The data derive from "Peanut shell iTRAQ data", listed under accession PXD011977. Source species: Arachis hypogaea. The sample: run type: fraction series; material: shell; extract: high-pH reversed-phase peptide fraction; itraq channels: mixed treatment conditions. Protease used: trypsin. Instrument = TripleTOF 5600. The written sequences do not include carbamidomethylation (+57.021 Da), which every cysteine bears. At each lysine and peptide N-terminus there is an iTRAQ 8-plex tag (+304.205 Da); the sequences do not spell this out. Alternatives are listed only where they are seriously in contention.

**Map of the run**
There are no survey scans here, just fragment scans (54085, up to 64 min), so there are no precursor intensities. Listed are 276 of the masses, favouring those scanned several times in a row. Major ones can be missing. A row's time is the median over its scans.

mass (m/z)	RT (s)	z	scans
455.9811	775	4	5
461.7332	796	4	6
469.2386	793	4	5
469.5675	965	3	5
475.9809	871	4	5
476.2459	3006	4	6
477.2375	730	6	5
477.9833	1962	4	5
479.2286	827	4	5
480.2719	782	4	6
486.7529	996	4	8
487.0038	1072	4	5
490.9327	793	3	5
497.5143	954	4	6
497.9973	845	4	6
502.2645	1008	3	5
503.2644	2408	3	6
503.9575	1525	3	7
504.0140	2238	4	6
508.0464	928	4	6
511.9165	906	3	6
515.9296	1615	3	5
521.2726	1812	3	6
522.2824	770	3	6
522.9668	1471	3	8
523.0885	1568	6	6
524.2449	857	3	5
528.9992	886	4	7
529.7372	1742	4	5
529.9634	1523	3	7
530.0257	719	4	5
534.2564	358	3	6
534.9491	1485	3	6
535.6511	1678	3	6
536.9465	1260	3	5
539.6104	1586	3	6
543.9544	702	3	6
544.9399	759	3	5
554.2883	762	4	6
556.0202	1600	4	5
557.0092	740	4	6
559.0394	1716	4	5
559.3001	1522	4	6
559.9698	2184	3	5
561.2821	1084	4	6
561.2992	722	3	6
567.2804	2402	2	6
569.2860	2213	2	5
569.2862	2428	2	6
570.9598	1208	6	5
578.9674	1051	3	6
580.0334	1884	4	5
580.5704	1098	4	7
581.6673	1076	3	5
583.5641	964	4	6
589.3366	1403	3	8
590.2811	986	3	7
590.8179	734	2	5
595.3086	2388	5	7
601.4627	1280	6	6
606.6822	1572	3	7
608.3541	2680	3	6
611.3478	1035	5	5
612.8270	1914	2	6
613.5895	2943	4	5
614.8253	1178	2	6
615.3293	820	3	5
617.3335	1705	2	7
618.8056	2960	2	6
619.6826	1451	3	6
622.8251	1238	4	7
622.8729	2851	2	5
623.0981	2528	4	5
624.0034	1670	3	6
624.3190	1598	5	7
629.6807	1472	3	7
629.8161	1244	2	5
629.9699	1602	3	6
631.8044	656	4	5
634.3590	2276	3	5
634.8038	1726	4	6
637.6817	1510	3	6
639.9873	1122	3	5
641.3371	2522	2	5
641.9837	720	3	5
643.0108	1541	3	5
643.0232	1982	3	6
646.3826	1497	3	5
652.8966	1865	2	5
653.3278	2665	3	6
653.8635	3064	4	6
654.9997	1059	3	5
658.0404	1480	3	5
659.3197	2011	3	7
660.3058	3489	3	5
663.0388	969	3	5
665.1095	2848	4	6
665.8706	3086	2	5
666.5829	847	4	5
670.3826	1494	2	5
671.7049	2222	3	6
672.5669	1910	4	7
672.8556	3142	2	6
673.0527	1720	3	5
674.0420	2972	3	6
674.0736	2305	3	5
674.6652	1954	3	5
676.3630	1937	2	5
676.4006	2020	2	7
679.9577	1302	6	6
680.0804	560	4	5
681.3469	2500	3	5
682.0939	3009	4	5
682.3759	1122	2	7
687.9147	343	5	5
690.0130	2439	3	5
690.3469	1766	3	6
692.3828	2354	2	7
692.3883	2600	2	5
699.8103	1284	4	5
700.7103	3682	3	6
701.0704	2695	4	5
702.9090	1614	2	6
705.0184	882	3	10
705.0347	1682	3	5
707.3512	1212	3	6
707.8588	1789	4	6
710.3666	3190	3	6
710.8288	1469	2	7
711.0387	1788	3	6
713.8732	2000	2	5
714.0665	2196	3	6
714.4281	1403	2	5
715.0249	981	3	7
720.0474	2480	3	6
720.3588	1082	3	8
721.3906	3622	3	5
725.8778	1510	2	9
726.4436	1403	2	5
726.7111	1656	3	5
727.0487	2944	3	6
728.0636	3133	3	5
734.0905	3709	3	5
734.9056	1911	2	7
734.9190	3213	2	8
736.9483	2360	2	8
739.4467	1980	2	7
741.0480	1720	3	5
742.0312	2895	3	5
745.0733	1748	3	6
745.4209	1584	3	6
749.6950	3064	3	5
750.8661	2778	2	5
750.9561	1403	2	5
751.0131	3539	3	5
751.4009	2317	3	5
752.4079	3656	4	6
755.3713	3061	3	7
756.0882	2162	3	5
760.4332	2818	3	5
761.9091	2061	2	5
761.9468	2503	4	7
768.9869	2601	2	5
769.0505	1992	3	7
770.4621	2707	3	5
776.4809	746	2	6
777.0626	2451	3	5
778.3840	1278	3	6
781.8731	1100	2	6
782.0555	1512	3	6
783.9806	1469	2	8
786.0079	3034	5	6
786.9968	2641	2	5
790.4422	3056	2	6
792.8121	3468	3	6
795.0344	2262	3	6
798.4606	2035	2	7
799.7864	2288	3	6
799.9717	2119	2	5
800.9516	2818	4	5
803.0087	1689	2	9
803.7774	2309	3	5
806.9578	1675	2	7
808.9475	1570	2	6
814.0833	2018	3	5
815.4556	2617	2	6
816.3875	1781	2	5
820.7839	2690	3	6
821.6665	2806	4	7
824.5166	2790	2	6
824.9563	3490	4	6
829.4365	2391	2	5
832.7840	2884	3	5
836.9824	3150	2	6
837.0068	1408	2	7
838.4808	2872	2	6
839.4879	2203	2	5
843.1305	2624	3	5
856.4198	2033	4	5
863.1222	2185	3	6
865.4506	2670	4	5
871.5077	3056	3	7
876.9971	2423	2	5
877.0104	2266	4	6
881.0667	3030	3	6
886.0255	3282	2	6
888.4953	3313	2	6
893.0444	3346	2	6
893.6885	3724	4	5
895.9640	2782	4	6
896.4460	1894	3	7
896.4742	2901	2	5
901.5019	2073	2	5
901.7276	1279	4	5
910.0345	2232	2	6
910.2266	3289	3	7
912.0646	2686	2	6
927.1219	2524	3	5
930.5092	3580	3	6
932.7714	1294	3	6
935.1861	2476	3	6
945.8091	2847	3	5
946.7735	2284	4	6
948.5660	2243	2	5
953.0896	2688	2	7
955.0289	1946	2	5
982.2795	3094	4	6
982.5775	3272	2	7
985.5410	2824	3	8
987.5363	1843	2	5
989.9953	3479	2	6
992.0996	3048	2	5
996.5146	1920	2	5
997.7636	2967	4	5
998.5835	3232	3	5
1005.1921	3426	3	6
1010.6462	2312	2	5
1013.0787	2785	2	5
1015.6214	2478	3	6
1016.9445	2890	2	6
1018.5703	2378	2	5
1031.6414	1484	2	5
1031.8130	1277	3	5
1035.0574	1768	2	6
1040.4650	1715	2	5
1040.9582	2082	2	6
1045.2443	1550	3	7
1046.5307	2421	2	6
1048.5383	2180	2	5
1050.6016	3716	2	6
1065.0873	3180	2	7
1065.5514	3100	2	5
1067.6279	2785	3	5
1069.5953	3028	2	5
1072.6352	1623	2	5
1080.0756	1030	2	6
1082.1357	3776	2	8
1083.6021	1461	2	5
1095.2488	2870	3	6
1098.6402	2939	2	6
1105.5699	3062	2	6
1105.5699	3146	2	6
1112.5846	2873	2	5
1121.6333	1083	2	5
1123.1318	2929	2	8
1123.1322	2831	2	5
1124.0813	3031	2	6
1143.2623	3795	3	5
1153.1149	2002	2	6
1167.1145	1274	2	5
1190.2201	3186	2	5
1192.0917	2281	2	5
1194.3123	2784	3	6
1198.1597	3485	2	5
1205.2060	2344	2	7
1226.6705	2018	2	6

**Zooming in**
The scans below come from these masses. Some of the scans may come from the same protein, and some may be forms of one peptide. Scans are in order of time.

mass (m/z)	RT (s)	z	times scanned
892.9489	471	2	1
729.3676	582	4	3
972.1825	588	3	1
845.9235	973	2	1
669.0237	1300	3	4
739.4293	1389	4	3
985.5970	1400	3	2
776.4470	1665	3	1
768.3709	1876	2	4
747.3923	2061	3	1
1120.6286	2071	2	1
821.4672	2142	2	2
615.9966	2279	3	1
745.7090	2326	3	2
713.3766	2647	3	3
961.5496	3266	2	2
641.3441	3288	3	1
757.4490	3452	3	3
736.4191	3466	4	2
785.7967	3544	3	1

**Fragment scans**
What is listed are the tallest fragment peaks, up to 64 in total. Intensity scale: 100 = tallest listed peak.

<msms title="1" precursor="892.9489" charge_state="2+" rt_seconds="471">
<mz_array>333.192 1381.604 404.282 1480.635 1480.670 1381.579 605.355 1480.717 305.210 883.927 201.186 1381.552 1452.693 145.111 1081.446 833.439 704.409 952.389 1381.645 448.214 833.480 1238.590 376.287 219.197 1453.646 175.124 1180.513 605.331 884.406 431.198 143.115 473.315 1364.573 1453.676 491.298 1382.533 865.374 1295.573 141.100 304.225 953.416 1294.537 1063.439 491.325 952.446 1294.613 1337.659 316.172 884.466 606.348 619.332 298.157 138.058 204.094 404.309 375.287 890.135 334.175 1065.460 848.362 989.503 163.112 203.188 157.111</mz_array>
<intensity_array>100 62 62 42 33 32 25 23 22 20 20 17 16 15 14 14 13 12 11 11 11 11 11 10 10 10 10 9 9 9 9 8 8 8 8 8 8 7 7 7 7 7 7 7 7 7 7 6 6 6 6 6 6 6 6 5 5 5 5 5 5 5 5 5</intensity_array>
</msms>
Ranked matches:
1. VSNVESSCAVDGTR (99%)
Source protein: RNase III domain-containing protein (Ahy_A01g001901, A0A445EQ59)
Interpreted peaks: {"305.210": "tag ion", "333.192": "y3", "376.287": "a1", "404.282": "b1", "448.214": "y4", "605.355": "b3", "833.480": "b5", "848.362": "y8-NH3", "865.374": "y8", "883.927": "precursor-H2O++", "989.503": "b7-H2O", "1063.439": "y10-H2O", "1081.446": "y10", "1180.513": "y11", "1238.590": "b9", "1337.659": "b10", "1364.573": "y13-NH3", "1381.604": "y13", "1452.693": "b11"}

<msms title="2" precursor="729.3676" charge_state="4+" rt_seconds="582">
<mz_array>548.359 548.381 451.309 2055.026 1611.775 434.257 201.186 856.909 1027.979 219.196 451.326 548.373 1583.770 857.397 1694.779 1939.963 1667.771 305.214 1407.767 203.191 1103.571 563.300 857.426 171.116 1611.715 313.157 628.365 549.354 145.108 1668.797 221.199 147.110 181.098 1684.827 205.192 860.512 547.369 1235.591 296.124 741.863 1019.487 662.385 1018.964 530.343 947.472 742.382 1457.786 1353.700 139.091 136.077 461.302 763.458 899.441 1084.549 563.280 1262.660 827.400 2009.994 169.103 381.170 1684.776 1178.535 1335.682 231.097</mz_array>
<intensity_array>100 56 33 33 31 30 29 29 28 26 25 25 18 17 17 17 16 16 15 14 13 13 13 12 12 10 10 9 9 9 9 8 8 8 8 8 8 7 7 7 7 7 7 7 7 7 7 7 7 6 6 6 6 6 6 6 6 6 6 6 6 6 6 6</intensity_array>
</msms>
Ranked matches:
1. EEYTTRPATEETINDPTNPK (99%)
Source protein: 4-alpha-glucanotransferase (Ahy_A06g028750, A0A445CRL1)
Interpreted peaks: {"136.077": "imm Y", "305.214": "tag ion", "434.257": "b1", "451.326": "y1", "548.373": "y2", "563.300": "b2", "741.863": "b10++", "763.458": "y4", "827.400": "b4", "856.909": "b12++", "860.512": "y5", "1019.487": "b15-NH3++", "1027.979": "b15++", "1084.549": "b6", "1335.682": "b9-H2O", "1353.700": "b9", "1611.775": "b11", "1939.963": "b14"}

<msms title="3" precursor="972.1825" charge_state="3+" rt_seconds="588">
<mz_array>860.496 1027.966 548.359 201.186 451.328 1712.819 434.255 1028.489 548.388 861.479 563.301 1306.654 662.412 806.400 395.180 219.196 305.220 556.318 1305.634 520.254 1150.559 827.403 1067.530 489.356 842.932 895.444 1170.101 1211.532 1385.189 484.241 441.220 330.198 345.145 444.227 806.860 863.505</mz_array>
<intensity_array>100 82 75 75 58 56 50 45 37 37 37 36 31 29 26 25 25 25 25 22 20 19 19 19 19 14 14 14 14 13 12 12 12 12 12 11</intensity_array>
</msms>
The same neutral mass as scan 2, in a different charge state and at about the same time. Recurring here: scan 2's b1, b2 and b4.
Ranked matches:
1. EEYTTRPATEETINDPTNPK (90%)
Source protein: 4-alpha-glucanotransferase (Ahy_A06g028750, A0A445CRL1)
Interpreted peaks: {"434.255": "b1", "563.301": "b2", "662.412": "y3", "806.400": "b11++", "827.403": "b4", "1067.530": "b6-NH3", "1712.819": "b12"}

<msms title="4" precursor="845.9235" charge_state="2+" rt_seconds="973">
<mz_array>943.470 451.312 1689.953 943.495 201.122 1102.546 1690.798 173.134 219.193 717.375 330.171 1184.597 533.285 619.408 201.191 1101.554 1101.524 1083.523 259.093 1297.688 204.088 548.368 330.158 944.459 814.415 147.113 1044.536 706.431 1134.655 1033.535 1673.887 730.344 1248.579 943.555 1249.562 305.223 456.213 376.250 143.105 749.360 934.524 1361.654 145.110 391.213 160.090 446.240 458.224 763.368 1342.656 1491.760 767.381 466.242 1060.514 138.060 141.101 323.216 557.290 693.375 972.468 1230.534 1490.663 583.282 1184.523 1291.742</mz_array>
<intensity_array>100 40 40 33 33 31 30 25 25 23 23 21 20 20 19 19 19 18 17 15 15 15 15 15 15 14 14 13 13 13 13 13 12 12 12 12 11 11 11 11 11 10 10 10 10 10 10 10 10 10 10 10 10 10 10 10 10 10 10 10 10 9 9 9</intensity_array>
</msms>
Ranked matches: unidentified

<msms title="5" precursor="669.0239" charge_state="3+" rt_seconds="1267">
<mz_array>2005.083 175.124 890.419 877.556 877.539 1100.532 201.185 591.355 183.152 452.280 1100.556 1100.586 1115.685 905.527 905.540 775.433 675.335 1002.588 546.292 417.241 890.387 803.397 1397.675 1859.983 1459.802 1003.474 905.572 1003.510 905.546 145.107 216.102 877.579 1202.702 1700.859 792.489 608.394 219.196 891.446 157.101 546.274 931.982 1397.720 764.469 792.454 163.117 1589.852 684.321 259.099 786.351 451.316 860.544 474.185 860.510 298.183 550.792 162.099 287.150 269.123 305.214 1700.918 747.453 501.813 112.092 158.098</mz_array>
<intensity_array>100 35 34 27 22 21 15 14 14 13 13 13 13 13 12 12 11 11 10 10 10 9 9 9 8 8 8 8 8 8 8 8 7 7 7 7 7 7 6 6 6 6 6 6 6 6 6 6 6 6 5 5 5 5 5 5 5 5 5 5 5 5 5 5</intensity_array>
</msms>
Ranked matches:
1. FRPSIPLSQEELER (99%)
Source protein: 4-alpha-glucanotransferase (Ahy_A06g028750, A0A445CRL1)
Interpreted peaks: {"305.214": "tag ion", "417.241": "y3", "452.280": "b1", "474.185": "int SQEE", "501.813": "b6++", "546.292": "y4", "550.792": "y9++", "591.355": "b2-NH3", "608.394": "b2", "675.335": "y5", "684.321": "int PLSQEE", "764.469": "a4", "775.433": "b4-NH3", "786.351": "y6-NH3", "792.454": "b4", "803.397": "y6", "877.556": "a5", "890.419": "y7", "905.546": "b5", "1002.588": "b6", "1003.510": "y8", "1100.556": "y9", "1115.685": "b7", "1202.702": "b8", "1397.720": "y12", "1459.802": "b10"}

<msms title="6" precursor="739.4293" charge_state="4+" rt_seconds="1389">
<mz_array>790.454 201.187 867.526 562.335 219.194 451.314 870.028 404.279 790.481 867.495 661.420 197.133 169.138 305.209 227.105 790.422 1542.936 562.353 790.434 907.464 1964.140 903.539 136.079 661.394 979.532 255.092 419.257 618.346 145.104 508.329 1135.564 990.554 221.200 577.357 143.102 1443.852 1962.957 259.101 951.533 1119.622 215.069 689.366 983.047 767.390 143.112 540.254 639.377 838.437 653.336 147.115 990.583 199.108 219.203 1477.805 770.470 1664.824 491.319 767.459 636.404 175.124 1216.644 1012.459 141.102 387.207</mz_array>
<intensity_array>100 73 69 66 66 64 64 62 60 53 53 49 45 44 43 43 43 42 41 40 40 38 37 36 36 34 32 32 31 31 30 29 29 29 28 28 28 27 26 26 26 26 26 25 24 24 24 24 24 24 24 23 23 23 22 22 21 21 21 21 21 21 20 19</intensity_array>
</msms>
Ranked matches:
1. VSAVEISPEPVVSGKPATFK (99%)
Source protein: MD-2-related lipid-recognition domain-containing protein (Ahy_B03g067213, A0A445A645)
Interpreted peaks: {"305.209": "tag ion", "404.279": "b1", "451.314": "y1", "491.319": "b2", "562.353": "b3", "577.357": "int SGK", "661.420": "b4", "770.470": "y4", "790.454": "b5", "867.526": "y5", "870.028": "y11++", "903.539": "b6", "990.583": "b7", "1216.644": "b9", "1443.852": "y8", "1542.936": "y9"}

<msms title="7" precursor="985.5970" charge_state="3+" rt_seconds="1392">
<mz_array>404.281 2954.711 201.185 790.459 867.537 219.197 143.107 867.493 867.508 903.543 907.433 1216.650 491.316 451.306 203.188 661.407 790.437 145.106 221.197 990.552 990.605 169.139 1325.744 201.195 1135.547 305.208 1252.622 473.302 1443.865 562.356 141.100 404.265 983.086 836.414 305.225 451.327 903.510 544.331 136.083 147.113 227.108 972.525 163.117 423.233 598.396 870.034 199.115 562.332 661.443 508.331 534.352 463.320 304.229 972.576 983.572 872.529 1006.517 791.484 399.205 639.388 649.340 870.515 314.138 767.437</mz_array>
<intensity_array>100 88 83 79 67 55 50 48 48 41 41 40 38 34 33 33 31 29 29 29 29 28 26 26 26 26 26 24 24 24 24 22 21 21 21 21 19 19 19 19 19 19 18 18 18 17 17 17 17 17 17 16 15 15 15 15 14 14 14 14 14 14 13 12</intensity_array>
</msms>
The same neutral mass as scan 6, at another charge and at about the same time. Recurring here: that scan's b3, b4, b5, b6, b9, y5, y8 and y11++.
Ranked matches:
1. VSAVEISPEPVVSGKPATFK (99%)
Source protein: MD-2-related lipid-recognition domain-containing protein (Ahy_B03g067213, A0A445A645)
Interpreted peaks: {"404.281": "b1", "451.327": "y1", "463.320": "a2", "473.302": "b2-H2O", "491.316": "b2", "534.352": "a3", "544.331": "b3-H2O", "562.356": "b3", "598.396": "y2", "661.407": "b4", "790.459": "b5", "867.537": "y5", "870.034": "y11++", "903.543": "b6", "972.576": "b7-H2O", "983.086": "y13++", "1216.650": "b9", "1443.865": "y8"}

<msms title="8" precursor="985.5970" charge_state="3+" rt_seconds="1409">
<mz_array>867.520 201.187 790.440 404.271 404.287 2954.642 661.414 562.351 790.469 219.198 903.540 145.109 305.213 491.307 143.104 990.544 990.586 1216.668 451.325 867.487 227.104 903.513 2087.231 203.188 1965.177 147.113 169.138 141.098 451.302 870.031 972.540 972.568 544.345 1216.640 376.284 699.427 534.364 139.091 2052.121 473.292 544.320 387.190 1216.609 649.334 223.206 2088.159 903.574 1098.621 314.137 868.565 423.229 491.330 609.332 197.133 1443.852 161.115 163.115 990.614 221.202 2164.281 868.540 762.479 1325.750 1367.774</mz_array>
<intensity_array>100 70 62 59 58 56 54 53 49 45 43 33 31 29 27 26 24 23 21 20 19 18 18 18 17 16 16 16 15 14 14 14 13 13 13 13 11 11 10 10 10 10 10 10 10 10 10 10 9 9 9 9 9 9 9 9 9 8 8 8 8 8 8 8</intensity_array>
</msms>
Same precursor as scan 7 and at about the same time. Shared peaks include that scan's b4, b5, b6, b9, y1, y5, y8 and y11++.
Ranked matches:
1. VSAVEISPEPVVSGKPATFK (99%)
Source protein: MD-2-related lipid-recognition domain-containing protein (Ahy_B03g067213, A0A445A645)
Interpreted peaks: {"305.213": "tag ion", "376.284": "a1", "404.287": "b1", "451.325": "y1", "491.307": "b2", "534.364": "a3", "544.345": "b3-H2O", "562.351": "b3", "661.414": "b4", "699.427": "y3", "790.469": "b5", "867.520": "y5", "870.031": "y11++", "903.540": "b6", "972.568": "b7-H2O", "990.586": "b7", "1216.668": "b9", "1443.852": "y8", "1965.177": "y13"}

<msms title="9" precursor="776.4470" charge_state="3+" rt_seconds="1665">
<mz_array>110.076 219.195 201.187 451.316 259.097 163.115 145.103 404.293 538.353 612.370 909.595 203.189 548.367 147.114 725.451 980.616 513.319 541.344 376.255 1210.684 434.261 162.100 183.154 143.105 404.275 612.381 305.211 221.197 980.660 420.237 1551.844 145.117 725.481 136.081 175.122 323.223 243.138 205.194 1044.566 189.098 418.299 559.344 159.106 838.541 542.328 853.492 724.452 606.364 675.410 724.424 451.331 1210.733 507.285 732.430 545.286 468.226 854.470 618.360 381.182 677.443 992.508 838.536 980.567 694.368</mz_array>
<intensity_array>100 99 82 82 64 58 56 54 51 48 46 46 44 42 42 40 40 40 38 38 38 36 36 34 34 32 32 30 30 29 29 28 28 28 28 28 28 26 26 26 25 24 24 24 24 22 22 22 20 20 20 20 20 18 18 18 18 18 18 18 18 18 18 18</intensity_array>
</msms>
Ranked matches:
1. VHAILAAHPLFESVSK (99%)
Source protein: Amine oxidase (Ahy_B08g090339, A0A444Y056)
Interpreted peaks: {"305.211": "tag ion", "404.275": "b1", "451.316": "y1", "538.353": "y2", "541.344": "b2", "559.344": "b8++", "612.381": "b3", "724.452": "y4", "725.451": "b4", "838.541": "b5", "853.492": "y5", "909.595": "b6", "980.616": "b7", "1210.684": "y8"}

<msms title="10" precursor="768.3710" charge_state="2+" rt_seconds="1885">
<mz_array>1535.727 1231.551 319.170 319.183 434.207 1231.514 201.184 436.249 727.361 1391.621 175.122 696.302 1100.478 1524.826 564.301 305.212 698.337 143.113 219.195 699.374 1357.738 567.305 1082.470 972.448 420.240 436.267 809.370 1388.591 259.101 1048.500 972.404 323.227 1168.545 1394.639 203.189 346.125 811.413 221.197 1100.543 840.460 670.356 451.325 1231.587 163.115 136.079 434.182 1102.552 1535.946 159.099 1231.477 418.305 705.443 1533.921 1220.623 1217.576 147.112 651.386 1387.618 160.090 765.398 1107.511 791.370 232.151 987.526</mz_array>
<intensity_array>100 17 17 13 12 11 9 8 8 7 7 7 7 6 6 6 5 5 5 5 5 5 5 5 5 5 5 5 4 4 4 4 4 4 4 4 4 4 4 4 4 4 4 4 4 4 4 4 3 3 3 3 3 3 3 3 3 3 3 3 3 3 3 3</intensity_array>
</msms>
Ranked matches:
1. MQYLFDDSGR (99%)
Source protein: alanine--glyoxylate transaminase (Ahy_A03g011931, A0A445DS99)
Interpreted peaks: {"175.122": "y1", "305.212": "tag ion", "319.170": "y3", "434.207": "y4", "436.249": "b1", "564.301": "b2", "696.302": "y6", "699.374": "a3", "727.361": "b3", "791.370": "y7-H2O", "809.370": "y7", "840.460": "b4", "972.448": "y8", "987.526": "b5", "1082.470": "y9-H2O", "1102.552": "b6", "1217.576": "b7"}

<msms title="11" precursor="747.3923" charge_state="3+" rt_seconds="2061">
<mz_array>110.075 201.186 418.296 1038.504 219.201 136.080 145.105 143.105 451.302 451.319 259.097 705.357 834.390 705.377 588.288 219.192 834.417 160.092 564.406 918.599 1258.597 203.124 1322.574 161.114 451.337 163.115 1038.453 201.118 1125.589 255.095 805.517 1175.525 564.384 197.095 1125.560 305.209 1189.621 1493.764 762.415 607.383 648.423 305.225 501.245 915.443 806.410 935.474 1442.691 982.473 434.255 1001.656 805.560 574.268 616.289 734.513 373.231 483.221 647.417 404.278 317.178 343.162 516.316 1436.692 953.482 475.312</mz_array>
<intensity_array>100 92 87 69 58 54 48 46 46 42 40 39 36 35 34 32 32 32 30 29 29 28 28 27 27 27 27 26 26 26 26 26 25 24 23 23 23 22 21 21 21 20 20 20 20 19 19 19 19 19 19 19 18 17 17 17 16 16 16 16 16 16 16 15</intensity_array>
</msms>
Ranked matches:
1. LGDDEFGHM[Oxidation]LAGILK (99%)
Source protein: fructokinase (Ahy_B08g094306, A0A444Y8R8)
Interpreted peaks: {"418.296": "b1", "451.302": "y6-NH3++", "451.319": "y1", "475.312": "b2", "564.406": "y2", "588.288": "b8++", "705.377": "b4", "734.513": "y4", "805.560": "y5", "834.417": "b5", "1038.504": "b7", "1258.597": "b9-CH4SO", "1322.574": "b9"}

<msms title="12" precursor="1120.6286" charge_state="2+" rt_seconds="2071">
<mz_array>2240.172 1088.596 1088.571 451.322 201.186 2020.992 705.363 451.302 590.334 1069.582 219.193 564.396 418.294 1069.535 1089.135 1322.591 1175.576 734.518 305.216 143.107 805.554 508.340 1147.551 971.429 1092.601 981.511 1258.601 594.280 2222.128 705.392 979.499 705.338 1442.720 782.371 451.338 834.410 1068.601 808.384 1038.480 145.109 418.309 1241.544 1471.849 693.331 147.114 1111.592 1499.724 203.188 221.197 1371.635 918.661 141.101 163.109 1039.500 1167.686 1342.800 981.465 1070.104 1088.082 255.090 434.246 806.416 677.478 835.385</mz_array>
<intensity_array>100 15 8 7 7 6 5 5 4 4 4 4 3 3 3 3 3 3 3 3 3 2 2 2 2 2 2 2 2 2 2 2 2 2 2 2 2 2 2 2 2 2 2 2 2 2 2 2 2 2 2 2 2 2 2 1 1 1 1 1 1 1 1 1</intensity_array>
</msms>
Same neutral mass as scan 11, in a different charge state and at about the same time. The peaks in common include that scan's b1, b4, b5, b9, y1, y2, y4 and y5.
Ranked matches:
1. LGDDEFGHM[Oxidation]LAGILK (99%)
Source protein: fructokinase (Ahy_B08g094306, A0A444Y8R8)
Interpreted peaks: {"418.294": "b1", "451.322": "y1", "564.396": "y2", "590.334": "b3", "677.478": "y3", "705.363": "b4", "734.518": "y4", "782.371": "b12++", "805.554": "y5", "806.416": "a5", "834.410": "b5", "981.465": "b6", "1038.480": "b7", "1111.592": "precursor-H2O++", "1175.576": "b8", "1258.601": "b9-CH4SO", "1322.591": "b9", "1342.800": "y10-CH4SO", "1442.720": "b11-CH4SO", "1471.849": "y11-CH4SO"}

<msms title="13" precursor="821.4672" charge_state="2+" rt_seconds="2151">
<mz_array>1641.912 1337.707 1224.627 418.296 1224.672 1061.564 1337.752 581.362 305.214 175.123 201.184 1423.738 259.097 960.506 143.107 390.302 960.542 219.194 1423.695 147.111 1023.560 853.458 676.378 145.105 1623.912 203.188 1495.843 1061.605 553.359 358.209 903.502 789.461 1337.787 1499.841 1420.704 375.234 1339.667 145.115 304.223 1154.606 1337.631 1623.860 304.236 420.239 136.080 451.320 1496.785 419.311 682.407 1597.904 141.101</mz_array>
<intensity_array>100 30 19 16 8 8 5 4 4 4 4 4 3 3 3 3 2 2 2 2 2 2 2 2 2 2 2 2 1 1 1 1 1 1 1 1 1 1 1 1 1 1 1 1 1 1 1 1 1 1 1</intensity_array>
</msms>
Ranked matches:
1. LYTGNLGMISLR (99%)
Source protein: alanine--glyoxylate transaminase (Ahy_A03g011931, A0A445DS99)
Interpreted peaks: {"305.214": "tag ion", "358.209": "y3-NH3", "375.234": "y3", "390.302": "a1", "418.296": "b1", "553.359": "a2", "581.362": "b2", "676.378": "y6", "682.407": "b3", "789.461": "y7", "853.458": "b5", "903.502": "y8", "960.542": "y9", "1023.560": "b7", "1061.564": "y10", "1154.606": "b8", "1224.627": "y11", "1337.707": "b10-NH3", "1641.912": "precursor"}

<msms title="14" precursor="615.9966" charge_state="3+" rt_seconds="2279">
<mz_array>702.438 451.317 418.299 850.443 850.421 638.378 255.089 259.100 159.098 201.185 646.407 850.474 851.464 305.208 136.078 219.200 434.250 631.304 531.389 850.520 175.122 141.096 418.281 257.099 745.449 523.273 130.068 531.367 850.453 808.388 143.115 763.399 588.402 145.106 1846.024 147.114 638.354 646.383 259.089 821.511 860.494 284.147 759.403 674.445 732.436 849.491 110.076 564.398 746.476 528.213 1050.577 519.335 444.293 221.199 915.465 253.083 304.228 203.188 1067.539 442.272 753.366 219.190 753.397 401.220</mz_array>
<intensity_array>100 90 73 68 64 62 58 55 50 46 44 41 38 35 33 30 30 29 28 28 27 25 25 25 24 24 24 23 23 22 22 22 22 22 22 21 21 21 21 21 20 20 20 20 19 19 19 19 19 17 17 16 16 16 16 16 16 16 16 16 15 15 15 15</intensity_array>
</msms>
Ranked matches: unknown

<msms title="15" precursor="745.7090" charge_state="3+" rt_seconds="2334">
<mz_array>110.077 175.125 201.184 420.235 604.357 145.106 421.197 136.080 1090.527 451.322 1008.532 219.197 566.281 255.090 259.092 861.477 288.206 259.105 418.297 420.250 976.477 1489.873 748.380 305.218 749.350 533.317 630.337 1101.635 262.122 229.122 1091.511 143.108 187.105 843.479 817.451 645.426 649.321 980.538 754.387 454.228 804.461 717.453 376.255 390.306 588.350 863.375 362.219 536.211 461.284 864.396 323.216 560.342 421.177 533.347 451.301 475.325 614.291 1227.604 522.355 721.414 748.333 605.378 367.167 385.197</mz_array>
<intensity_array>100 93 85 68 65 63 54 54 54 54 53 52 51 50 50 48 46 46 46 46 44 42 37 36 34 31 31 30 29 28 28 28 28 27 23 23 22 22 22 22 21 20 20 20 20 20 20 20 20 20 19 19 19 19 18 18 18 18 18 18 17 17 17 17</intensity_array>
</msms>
Ranked matches:
1. DLALSGFHNLDVIDMDR (99%)
Source protein: NEDD8-activating enzyme E1 catalytic subunit (Ahy_B04g069408, A0A444ZCH9)
Interpreted peaks: {"420.235": "b1", "533.317": "b2", "536.211": "y4", "604.357": "b3", "614.291": "y10++", "630.337": "b9++", "717.453": "b4", "748.380": "y6", "804.461": "b5", "843.479": "b6-H2O", "863.375": "y7", "976.477": "y8", "1090.527": "y9"}

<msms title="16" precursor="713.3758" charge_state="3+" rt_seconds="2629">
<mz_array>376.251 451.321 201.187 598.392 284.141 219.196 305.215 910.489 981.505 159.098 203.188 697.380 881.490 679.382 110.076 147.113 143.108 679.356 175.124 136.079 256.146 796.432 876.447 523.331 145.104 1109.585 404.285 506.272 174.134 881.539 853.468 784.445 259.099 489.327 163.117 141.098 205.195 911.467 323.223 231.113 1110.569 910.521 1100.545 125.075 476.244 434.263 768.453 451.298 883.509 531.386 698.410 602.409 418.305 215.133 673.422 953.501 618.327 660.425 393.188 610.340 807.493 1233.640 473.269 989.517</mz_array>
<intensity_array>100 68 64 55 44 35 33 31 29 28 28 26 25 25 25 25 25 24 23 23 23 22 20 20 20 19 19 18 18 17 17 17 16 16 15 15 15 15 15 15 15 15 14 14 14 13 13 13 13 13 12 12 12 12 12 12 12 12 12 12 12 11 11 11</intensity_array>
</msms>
Ranked matches:
1. AITTIDTEINQQLSMR (90%)
Source protein: CCR4-NOT transcription complex subunit (Ahy_A02g009473, A0A445EHC9)
Interpreted peaks: {"376.251": "b1", "393.188": "y3", "489.327": "b2", "506.272": "y4", "673.422": "b4-H2O", "876.447": "y7", "989.517": "y8", "1100.545": "y9-H2O"}
Probably co-isolated: AFSSVGGAQFPWFK, 3+, precursor 713.05. Ions: b4 697.380, b6 853.468, b7 910.489, b9 1109.585

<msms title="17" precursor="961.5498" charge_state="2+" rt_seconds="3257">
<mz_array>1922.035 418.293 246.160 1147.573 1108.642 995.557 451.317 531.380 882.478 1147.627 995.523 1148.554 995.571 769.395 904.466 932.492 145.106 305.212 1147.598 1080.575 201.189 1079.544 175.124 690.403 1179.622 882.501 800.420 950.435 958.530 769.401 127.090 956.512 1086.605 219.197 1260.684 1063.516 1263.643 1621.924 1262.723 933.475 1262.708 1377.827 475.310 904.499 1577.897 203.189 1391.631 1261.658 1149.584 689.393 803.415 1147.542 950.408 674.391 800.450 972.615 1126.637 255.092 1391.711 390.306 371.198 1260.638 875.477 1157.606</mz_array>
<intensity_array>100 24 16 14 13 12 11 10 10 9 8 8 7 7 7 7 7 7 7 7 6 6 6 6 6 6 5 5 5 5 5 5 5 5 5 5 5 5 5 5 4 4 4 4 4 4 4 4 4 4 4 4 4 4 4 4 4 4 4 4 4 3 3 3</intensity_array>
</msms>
Ranked matches:
1. IIQSLLAGGFEQDAR (90%)
Source protein: PROP1-like PPR domain-containing protein (Ahy_B06g086126, A0A444YWU7)
Interpreted peaks: {"246.160": "y2", "305.212": "tag ion", "390.306": "a1", "418.293": "b1", "531.380": "b2", "950.435": "y9", "1063.516": "y10", "1263.643": "y12", "1391.711": "y13"}

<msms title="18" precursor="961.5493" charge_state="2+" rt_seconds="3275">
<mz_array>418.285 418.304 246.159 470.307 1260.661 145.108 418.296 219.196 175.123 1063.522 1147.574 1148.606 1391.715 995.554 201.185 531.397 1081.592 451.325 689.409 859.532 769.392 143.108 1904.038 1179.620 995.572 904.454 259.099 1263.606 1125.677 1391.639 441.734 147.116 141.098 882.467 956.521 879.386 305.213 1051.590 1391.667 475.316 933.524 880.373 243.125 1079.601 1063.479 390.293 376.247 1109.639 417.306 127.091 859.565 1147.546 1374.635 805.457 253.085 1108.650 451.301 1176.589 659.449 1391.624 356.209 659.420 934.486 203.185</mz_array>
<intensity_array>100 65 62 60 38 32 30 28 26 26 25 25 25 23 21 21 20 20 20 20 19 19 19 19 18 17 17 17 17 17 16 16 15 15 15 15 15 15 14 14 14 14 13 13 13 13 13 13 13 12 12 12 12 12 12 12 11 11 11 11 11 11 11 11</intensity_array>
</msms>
Same precursor as scan 17 and at about the same time. Recurring here: that scan's b1, y2, y10 and y13.
Ranked matches:
1. IIQSLLAGGFEQDAR (90%)
Source protein: PROP1-like PPR domain-containing protein (Ahy_B06g086126, A0A444YWU7)
Interpreted peaks: {"175.123": "y1", "246.159": "y2", "305.213": "tag ion", "418.296": "b1", "659.449": "b3", "859.565": "b5", "879.386": "y8", "1063.522": "y10", "1176.589": "y11", "1391.715": "y13"}

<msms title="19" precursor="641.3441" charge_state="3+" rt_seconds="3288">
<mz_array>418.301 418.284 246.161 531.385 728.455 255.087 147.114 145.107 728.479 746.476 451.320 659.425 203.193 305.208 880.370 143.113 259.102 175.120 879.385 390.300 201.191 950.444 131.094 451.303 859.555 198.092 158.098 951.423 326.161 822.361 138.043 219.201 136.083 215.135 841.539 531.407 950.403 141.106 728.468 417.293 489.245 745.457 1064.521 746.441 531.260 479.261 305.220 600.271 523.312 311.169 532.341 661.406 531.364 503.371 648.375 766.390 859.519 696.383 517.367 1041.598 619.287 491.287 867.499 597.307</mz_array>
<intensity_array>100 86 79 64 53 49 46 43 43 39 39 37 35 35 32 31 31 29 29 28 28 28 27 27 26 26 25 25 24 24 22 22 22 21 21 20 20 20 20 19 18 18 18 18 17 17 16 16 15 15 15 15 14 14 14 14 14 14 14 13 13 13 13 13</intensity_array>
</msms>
The same neutral mass as scan 18, at another charge and at about the same time. Recurring here: that scan's b1, b5, y1, y2 and y8.
Ranked matches:
1. IIQSLLAGGFEQDAR (99%)
Source protein: PROP1-like PPR domain-containing protein (Ahy_B06g086126, A0A444YWU7)
Interpreted peaks: {"175.120": "y1", "246.161": "y2", "390.300": "a1", "418.301": "b1", "489.245": "y4", "531.385": "b2", "600.271": "y5-H2O", "728.455": "b4-H2O", "746.476": "b4", "822.361": "y7", "841.539": "b5-H2O", "859.555": "b5", "879.385": "y8", "950.444": "y9"}

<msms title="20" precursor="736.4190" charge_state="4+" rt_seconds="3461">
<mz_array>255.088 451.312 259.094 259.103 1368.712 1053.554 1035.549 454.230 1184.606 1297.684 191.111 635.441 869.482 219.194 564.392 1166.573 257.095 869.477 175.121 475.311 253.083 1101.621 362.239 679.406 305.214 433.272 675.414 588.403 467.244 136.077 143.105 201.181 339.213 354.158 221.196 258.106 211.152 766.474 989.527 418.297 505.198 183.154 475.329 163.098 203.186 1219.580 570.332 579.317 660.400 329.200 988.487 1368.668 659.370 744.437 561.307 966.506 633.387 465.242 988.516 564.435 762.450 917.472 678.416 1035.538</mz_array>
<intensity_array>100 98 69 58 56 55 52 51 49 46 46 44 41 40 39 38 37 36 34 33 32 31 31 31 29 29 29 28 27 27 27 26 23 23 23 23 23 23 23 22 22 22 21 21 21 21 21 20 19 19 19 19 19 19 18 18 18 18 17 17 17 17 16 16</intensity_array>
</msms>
Ranked matches:
1. QHVEAPSMLAIFPLQDLLALK (99%)
Source protein: 4-alpha-glucanotransferase (Ahy_A06g028750, A0A445CRL1)
Interpreted peaks: {"305.214": "tag ion", "433.272": "b1", "451.312": "y1", "454.230": "int PLQD", "564.392": "y2", "570.332": "b2", "635.441": "y3", "869.477": "b5", "1035.549": "b7-H2O", "1053.554": "b7", "1166.573": "b8-H2O", "1184.606": "b8", "1297.684": "b9", "1368.712": "b10"}

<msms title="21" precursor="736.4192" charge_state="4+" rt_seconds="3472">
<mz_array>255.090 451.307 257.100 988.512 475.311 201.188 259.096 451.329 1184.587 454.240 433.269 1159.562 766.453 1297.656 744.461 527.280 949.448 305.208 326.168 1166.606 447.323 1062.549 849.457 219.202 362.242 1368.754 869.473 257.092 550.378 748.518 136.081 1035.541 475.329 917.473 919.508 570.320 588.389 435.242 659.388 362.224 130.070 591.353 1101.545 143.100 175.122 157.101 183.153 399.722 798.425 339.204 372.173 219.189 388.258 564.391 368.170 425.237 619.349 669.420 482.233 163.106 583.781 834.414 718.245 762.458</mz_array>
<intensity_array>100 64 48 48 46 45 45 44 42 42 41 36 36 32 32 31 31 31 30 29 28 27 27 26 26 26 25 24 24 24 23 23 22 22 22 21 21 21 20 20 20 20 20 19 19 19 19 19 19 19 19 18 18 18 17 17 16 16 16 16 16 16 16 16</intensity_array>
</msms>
The same precursor as scan 20 and at about the same time. Recurring here: scan 20's b1, b2, b5, b8 and y2.
Ranked matches:
1. QHVEAPSMLAIFPLQDLLALK (90%)
Source protein: 4-alpha-glucanotransferase (Ahy_A06g028750, A0A445CRL1)
Interpreted peaks: {"305.208": "tag ion", "399.722": "b4++", "433.269": "b1", "435.242": "b5++", "527.280": "b7++", "564.391": "y2", "570.320": "b2", "748.518": "y4", "798.425": "b4", "869.473": "b5", "1035.541": "b7-H2O", "1184.587": "b8"}

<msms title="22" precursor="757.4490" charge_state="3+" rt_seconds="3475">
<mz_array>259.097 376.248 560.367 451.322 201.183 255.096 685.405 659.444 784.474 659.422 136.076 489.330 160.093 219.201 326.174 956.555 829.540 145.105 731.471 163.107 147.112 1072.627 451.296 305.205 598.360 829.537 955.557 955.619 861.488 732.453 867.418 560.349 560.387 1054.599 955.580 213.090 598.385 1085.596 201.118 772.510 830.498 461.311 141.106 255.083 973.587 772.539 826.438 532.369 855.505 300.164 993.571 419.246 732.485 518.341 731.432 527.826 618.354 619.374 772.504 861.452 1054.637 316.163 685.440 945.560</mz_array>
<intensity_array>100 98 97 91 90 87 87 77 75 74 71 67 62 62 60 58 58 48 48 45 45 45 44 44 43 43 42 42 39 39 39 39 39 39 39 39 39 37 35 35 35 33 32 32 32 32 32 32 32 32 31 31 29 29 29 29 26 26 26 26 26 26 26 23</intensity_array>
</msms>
Ranked matches:
1. ALAVLGGSVIETAVSFK (99%)
Source protein: RNase III domain-containing protein (Ahy_A01g001901, A0A445EQ59)
Interpreted peaks: {"376.248": "b1", "451.322": "y1", "489.330": "b2", "532.369": "a3", "560.367": "b3", "598.385": "y2", "659.444": "b4", "685.405": "y3", "772.510": "b5", "784.474": "y4", "829.540": "b6", "855.505": "y5", "955.580": "b8-H2O", "956.555": "y6", "973.587": "b8", "1054.637": "b9-H2O", "1085.596": "y7"}

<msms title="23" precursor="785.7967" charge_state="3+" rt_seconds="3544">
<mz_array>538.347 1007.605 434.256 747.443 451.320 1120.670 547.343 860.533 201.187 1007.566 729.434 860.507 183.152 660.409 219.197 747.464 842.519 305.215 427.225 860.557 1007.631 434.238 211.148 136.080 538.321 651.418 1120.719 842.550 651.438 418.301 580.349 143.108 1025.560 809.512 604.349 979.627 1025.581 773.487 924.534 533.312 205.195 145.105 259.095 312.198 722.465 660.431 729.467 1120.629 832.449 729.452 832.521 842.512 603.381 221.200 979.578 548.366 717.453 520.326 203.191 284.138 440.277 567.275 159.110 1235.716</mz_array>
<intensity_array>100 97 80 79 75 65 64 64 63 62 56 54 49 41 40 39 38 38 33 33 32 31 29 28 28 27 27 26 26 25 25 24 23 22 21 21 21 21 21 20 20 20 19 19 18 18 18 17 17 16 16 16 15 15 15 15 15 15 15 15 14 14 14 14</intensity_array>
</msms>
Ranked matches:
1. EILSLFLPLTDSALSK (99%)
Source protein: CCR4-NOT transcription complex subunit (Ahy_A02g009473, A0A445EHC9)
Interpreted peaks: {"305.215": "tag ion", "434.256": "b1", "451.320": "y1", "538.347": "y2", "547.343": "b2", "651.438": "y3", "660.431": "b3", "722.465": "y4", "729.452": "b4-H2O", "747.464": "b4", "809.512": "y5", "842.519": "b5-H2O", "860.533": "b5", "924.534": "y6", "1007.566": "y7-H2O", "1007.605": "b6", "1025.581": "y7", "1120.670": "b7", "1235.716": "y9"}

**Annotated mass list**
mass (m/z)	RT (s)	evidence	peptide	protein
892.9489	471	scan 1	VSNVESSCAVDGTR	RNase III domain-containing protein (A0A445EQ59)
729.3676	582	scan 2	EEYTTRPATEETINDPTNPK	4-alpha-glucanotransferase (A0A445CRL1)
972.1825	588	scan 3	EEYTTRPATEETINDPTNPK	4-alpha-glucanotransferase (A0A445CRL1)
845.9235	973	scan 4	no label	-
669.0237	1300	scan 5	FRPSIPLSQEELER	4-alpha-glucanotransferase (A0A445CRL1)
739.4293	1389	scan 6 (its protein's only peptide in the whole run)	VSAVEISPEPVVSGKPATFK	MD-2-related lipid-recognition domain-containing protein (A0A445A645) (rests on one peptide)
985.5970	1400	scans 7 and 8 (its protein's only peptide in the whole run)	VSAVEISPEPVVSGKPATFK	MD-2-related lipid-recognition domain-containing protein (A0A445A645) (rests on one peptide)
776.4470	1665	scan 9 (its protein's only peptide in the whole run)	VHAILAAHPLFESVSK	Amine oxidase (A0A444Y056) (rests on one peptide)
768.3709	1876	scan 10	MQYLFDDSGR	alanine--glyoxylate transaminase (A0A445DS99)
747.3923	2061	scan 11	LGDDEFGHM[Oxidation]LAGILK	fructokinase (A0A444Y8R8)
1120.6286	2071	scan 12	LGDDEFGHM[Oxidation]LAGILK	fructokinase (A0A444Y8R8)
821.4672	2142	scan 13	LYTGNLGMISLR	alanine--glyoxylate transaminase (A0A445DS99)
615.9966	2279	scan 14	no label	-
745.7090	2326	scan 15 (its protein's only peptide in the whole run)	DLALSGFHNLDVIDMDR	NEDD8-activating enzyme E1 catalytic subunit (A0A444ZCH9) (rests on one peptide)
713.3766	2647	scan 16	AITTIDTEINQQLSMR	CCR4-NOT transcription complex subunit (A0A445EHC9)
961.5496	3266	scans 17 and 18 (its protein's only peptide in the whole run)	IIQSLLAGGFEQDAR	PROP1-like PPR domain-containing protein (A0A444YWU7) (rests on one peptide)
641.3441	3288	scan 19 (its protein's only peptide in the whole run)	IIQSLLAGGFEQDAR	PROP1-like PPR domain-containing protein (A0A444YWU7) (rests on one peptide)
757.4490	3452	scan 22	ALAVLGGSVIETAVSFK	RNase III domain-containing protein (A0A445EQ59)
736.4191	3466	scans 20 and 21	QHVEAPSMLAIFPLQDLLALK	4-alpha-glucanotransferase (A0A445CRL1)
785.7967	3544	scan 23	EILSLFLPLTDSALSK	CCR4-NOT transcription complex subunit (A0A445EHC9)

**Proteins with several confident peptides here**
- Scans 1 and 22: 2 peptides of RNase III domain-containing protein (Ahy_A01g001901, A0A445EQ59). These scans cover residues 74-90 and 110-123 of its 292 residues.
- Scans 2, 3, 5, 20 and 21: 3 peptides of 4-alpha-glucanotransferase (Ahy_A06g028750, A0A445CRL1). These scans cover residues 565-578 and 833-873 of its 942 residues.
- Scans 10 and 13: 2 peptides of alanine--glyoxylate transaminase (Ahy_A03g011931, A0A445DS99). These scans cover residues 88-97 and 178-189 of its 478 residues.
- Scans 16 and 23: 2 peptides of CCR4-NOT transcription complex subunit (Ahy_A02g009473, A0A445EHC9). These scans cover residues 269-284 and 1445-1460 of its 2411 residues.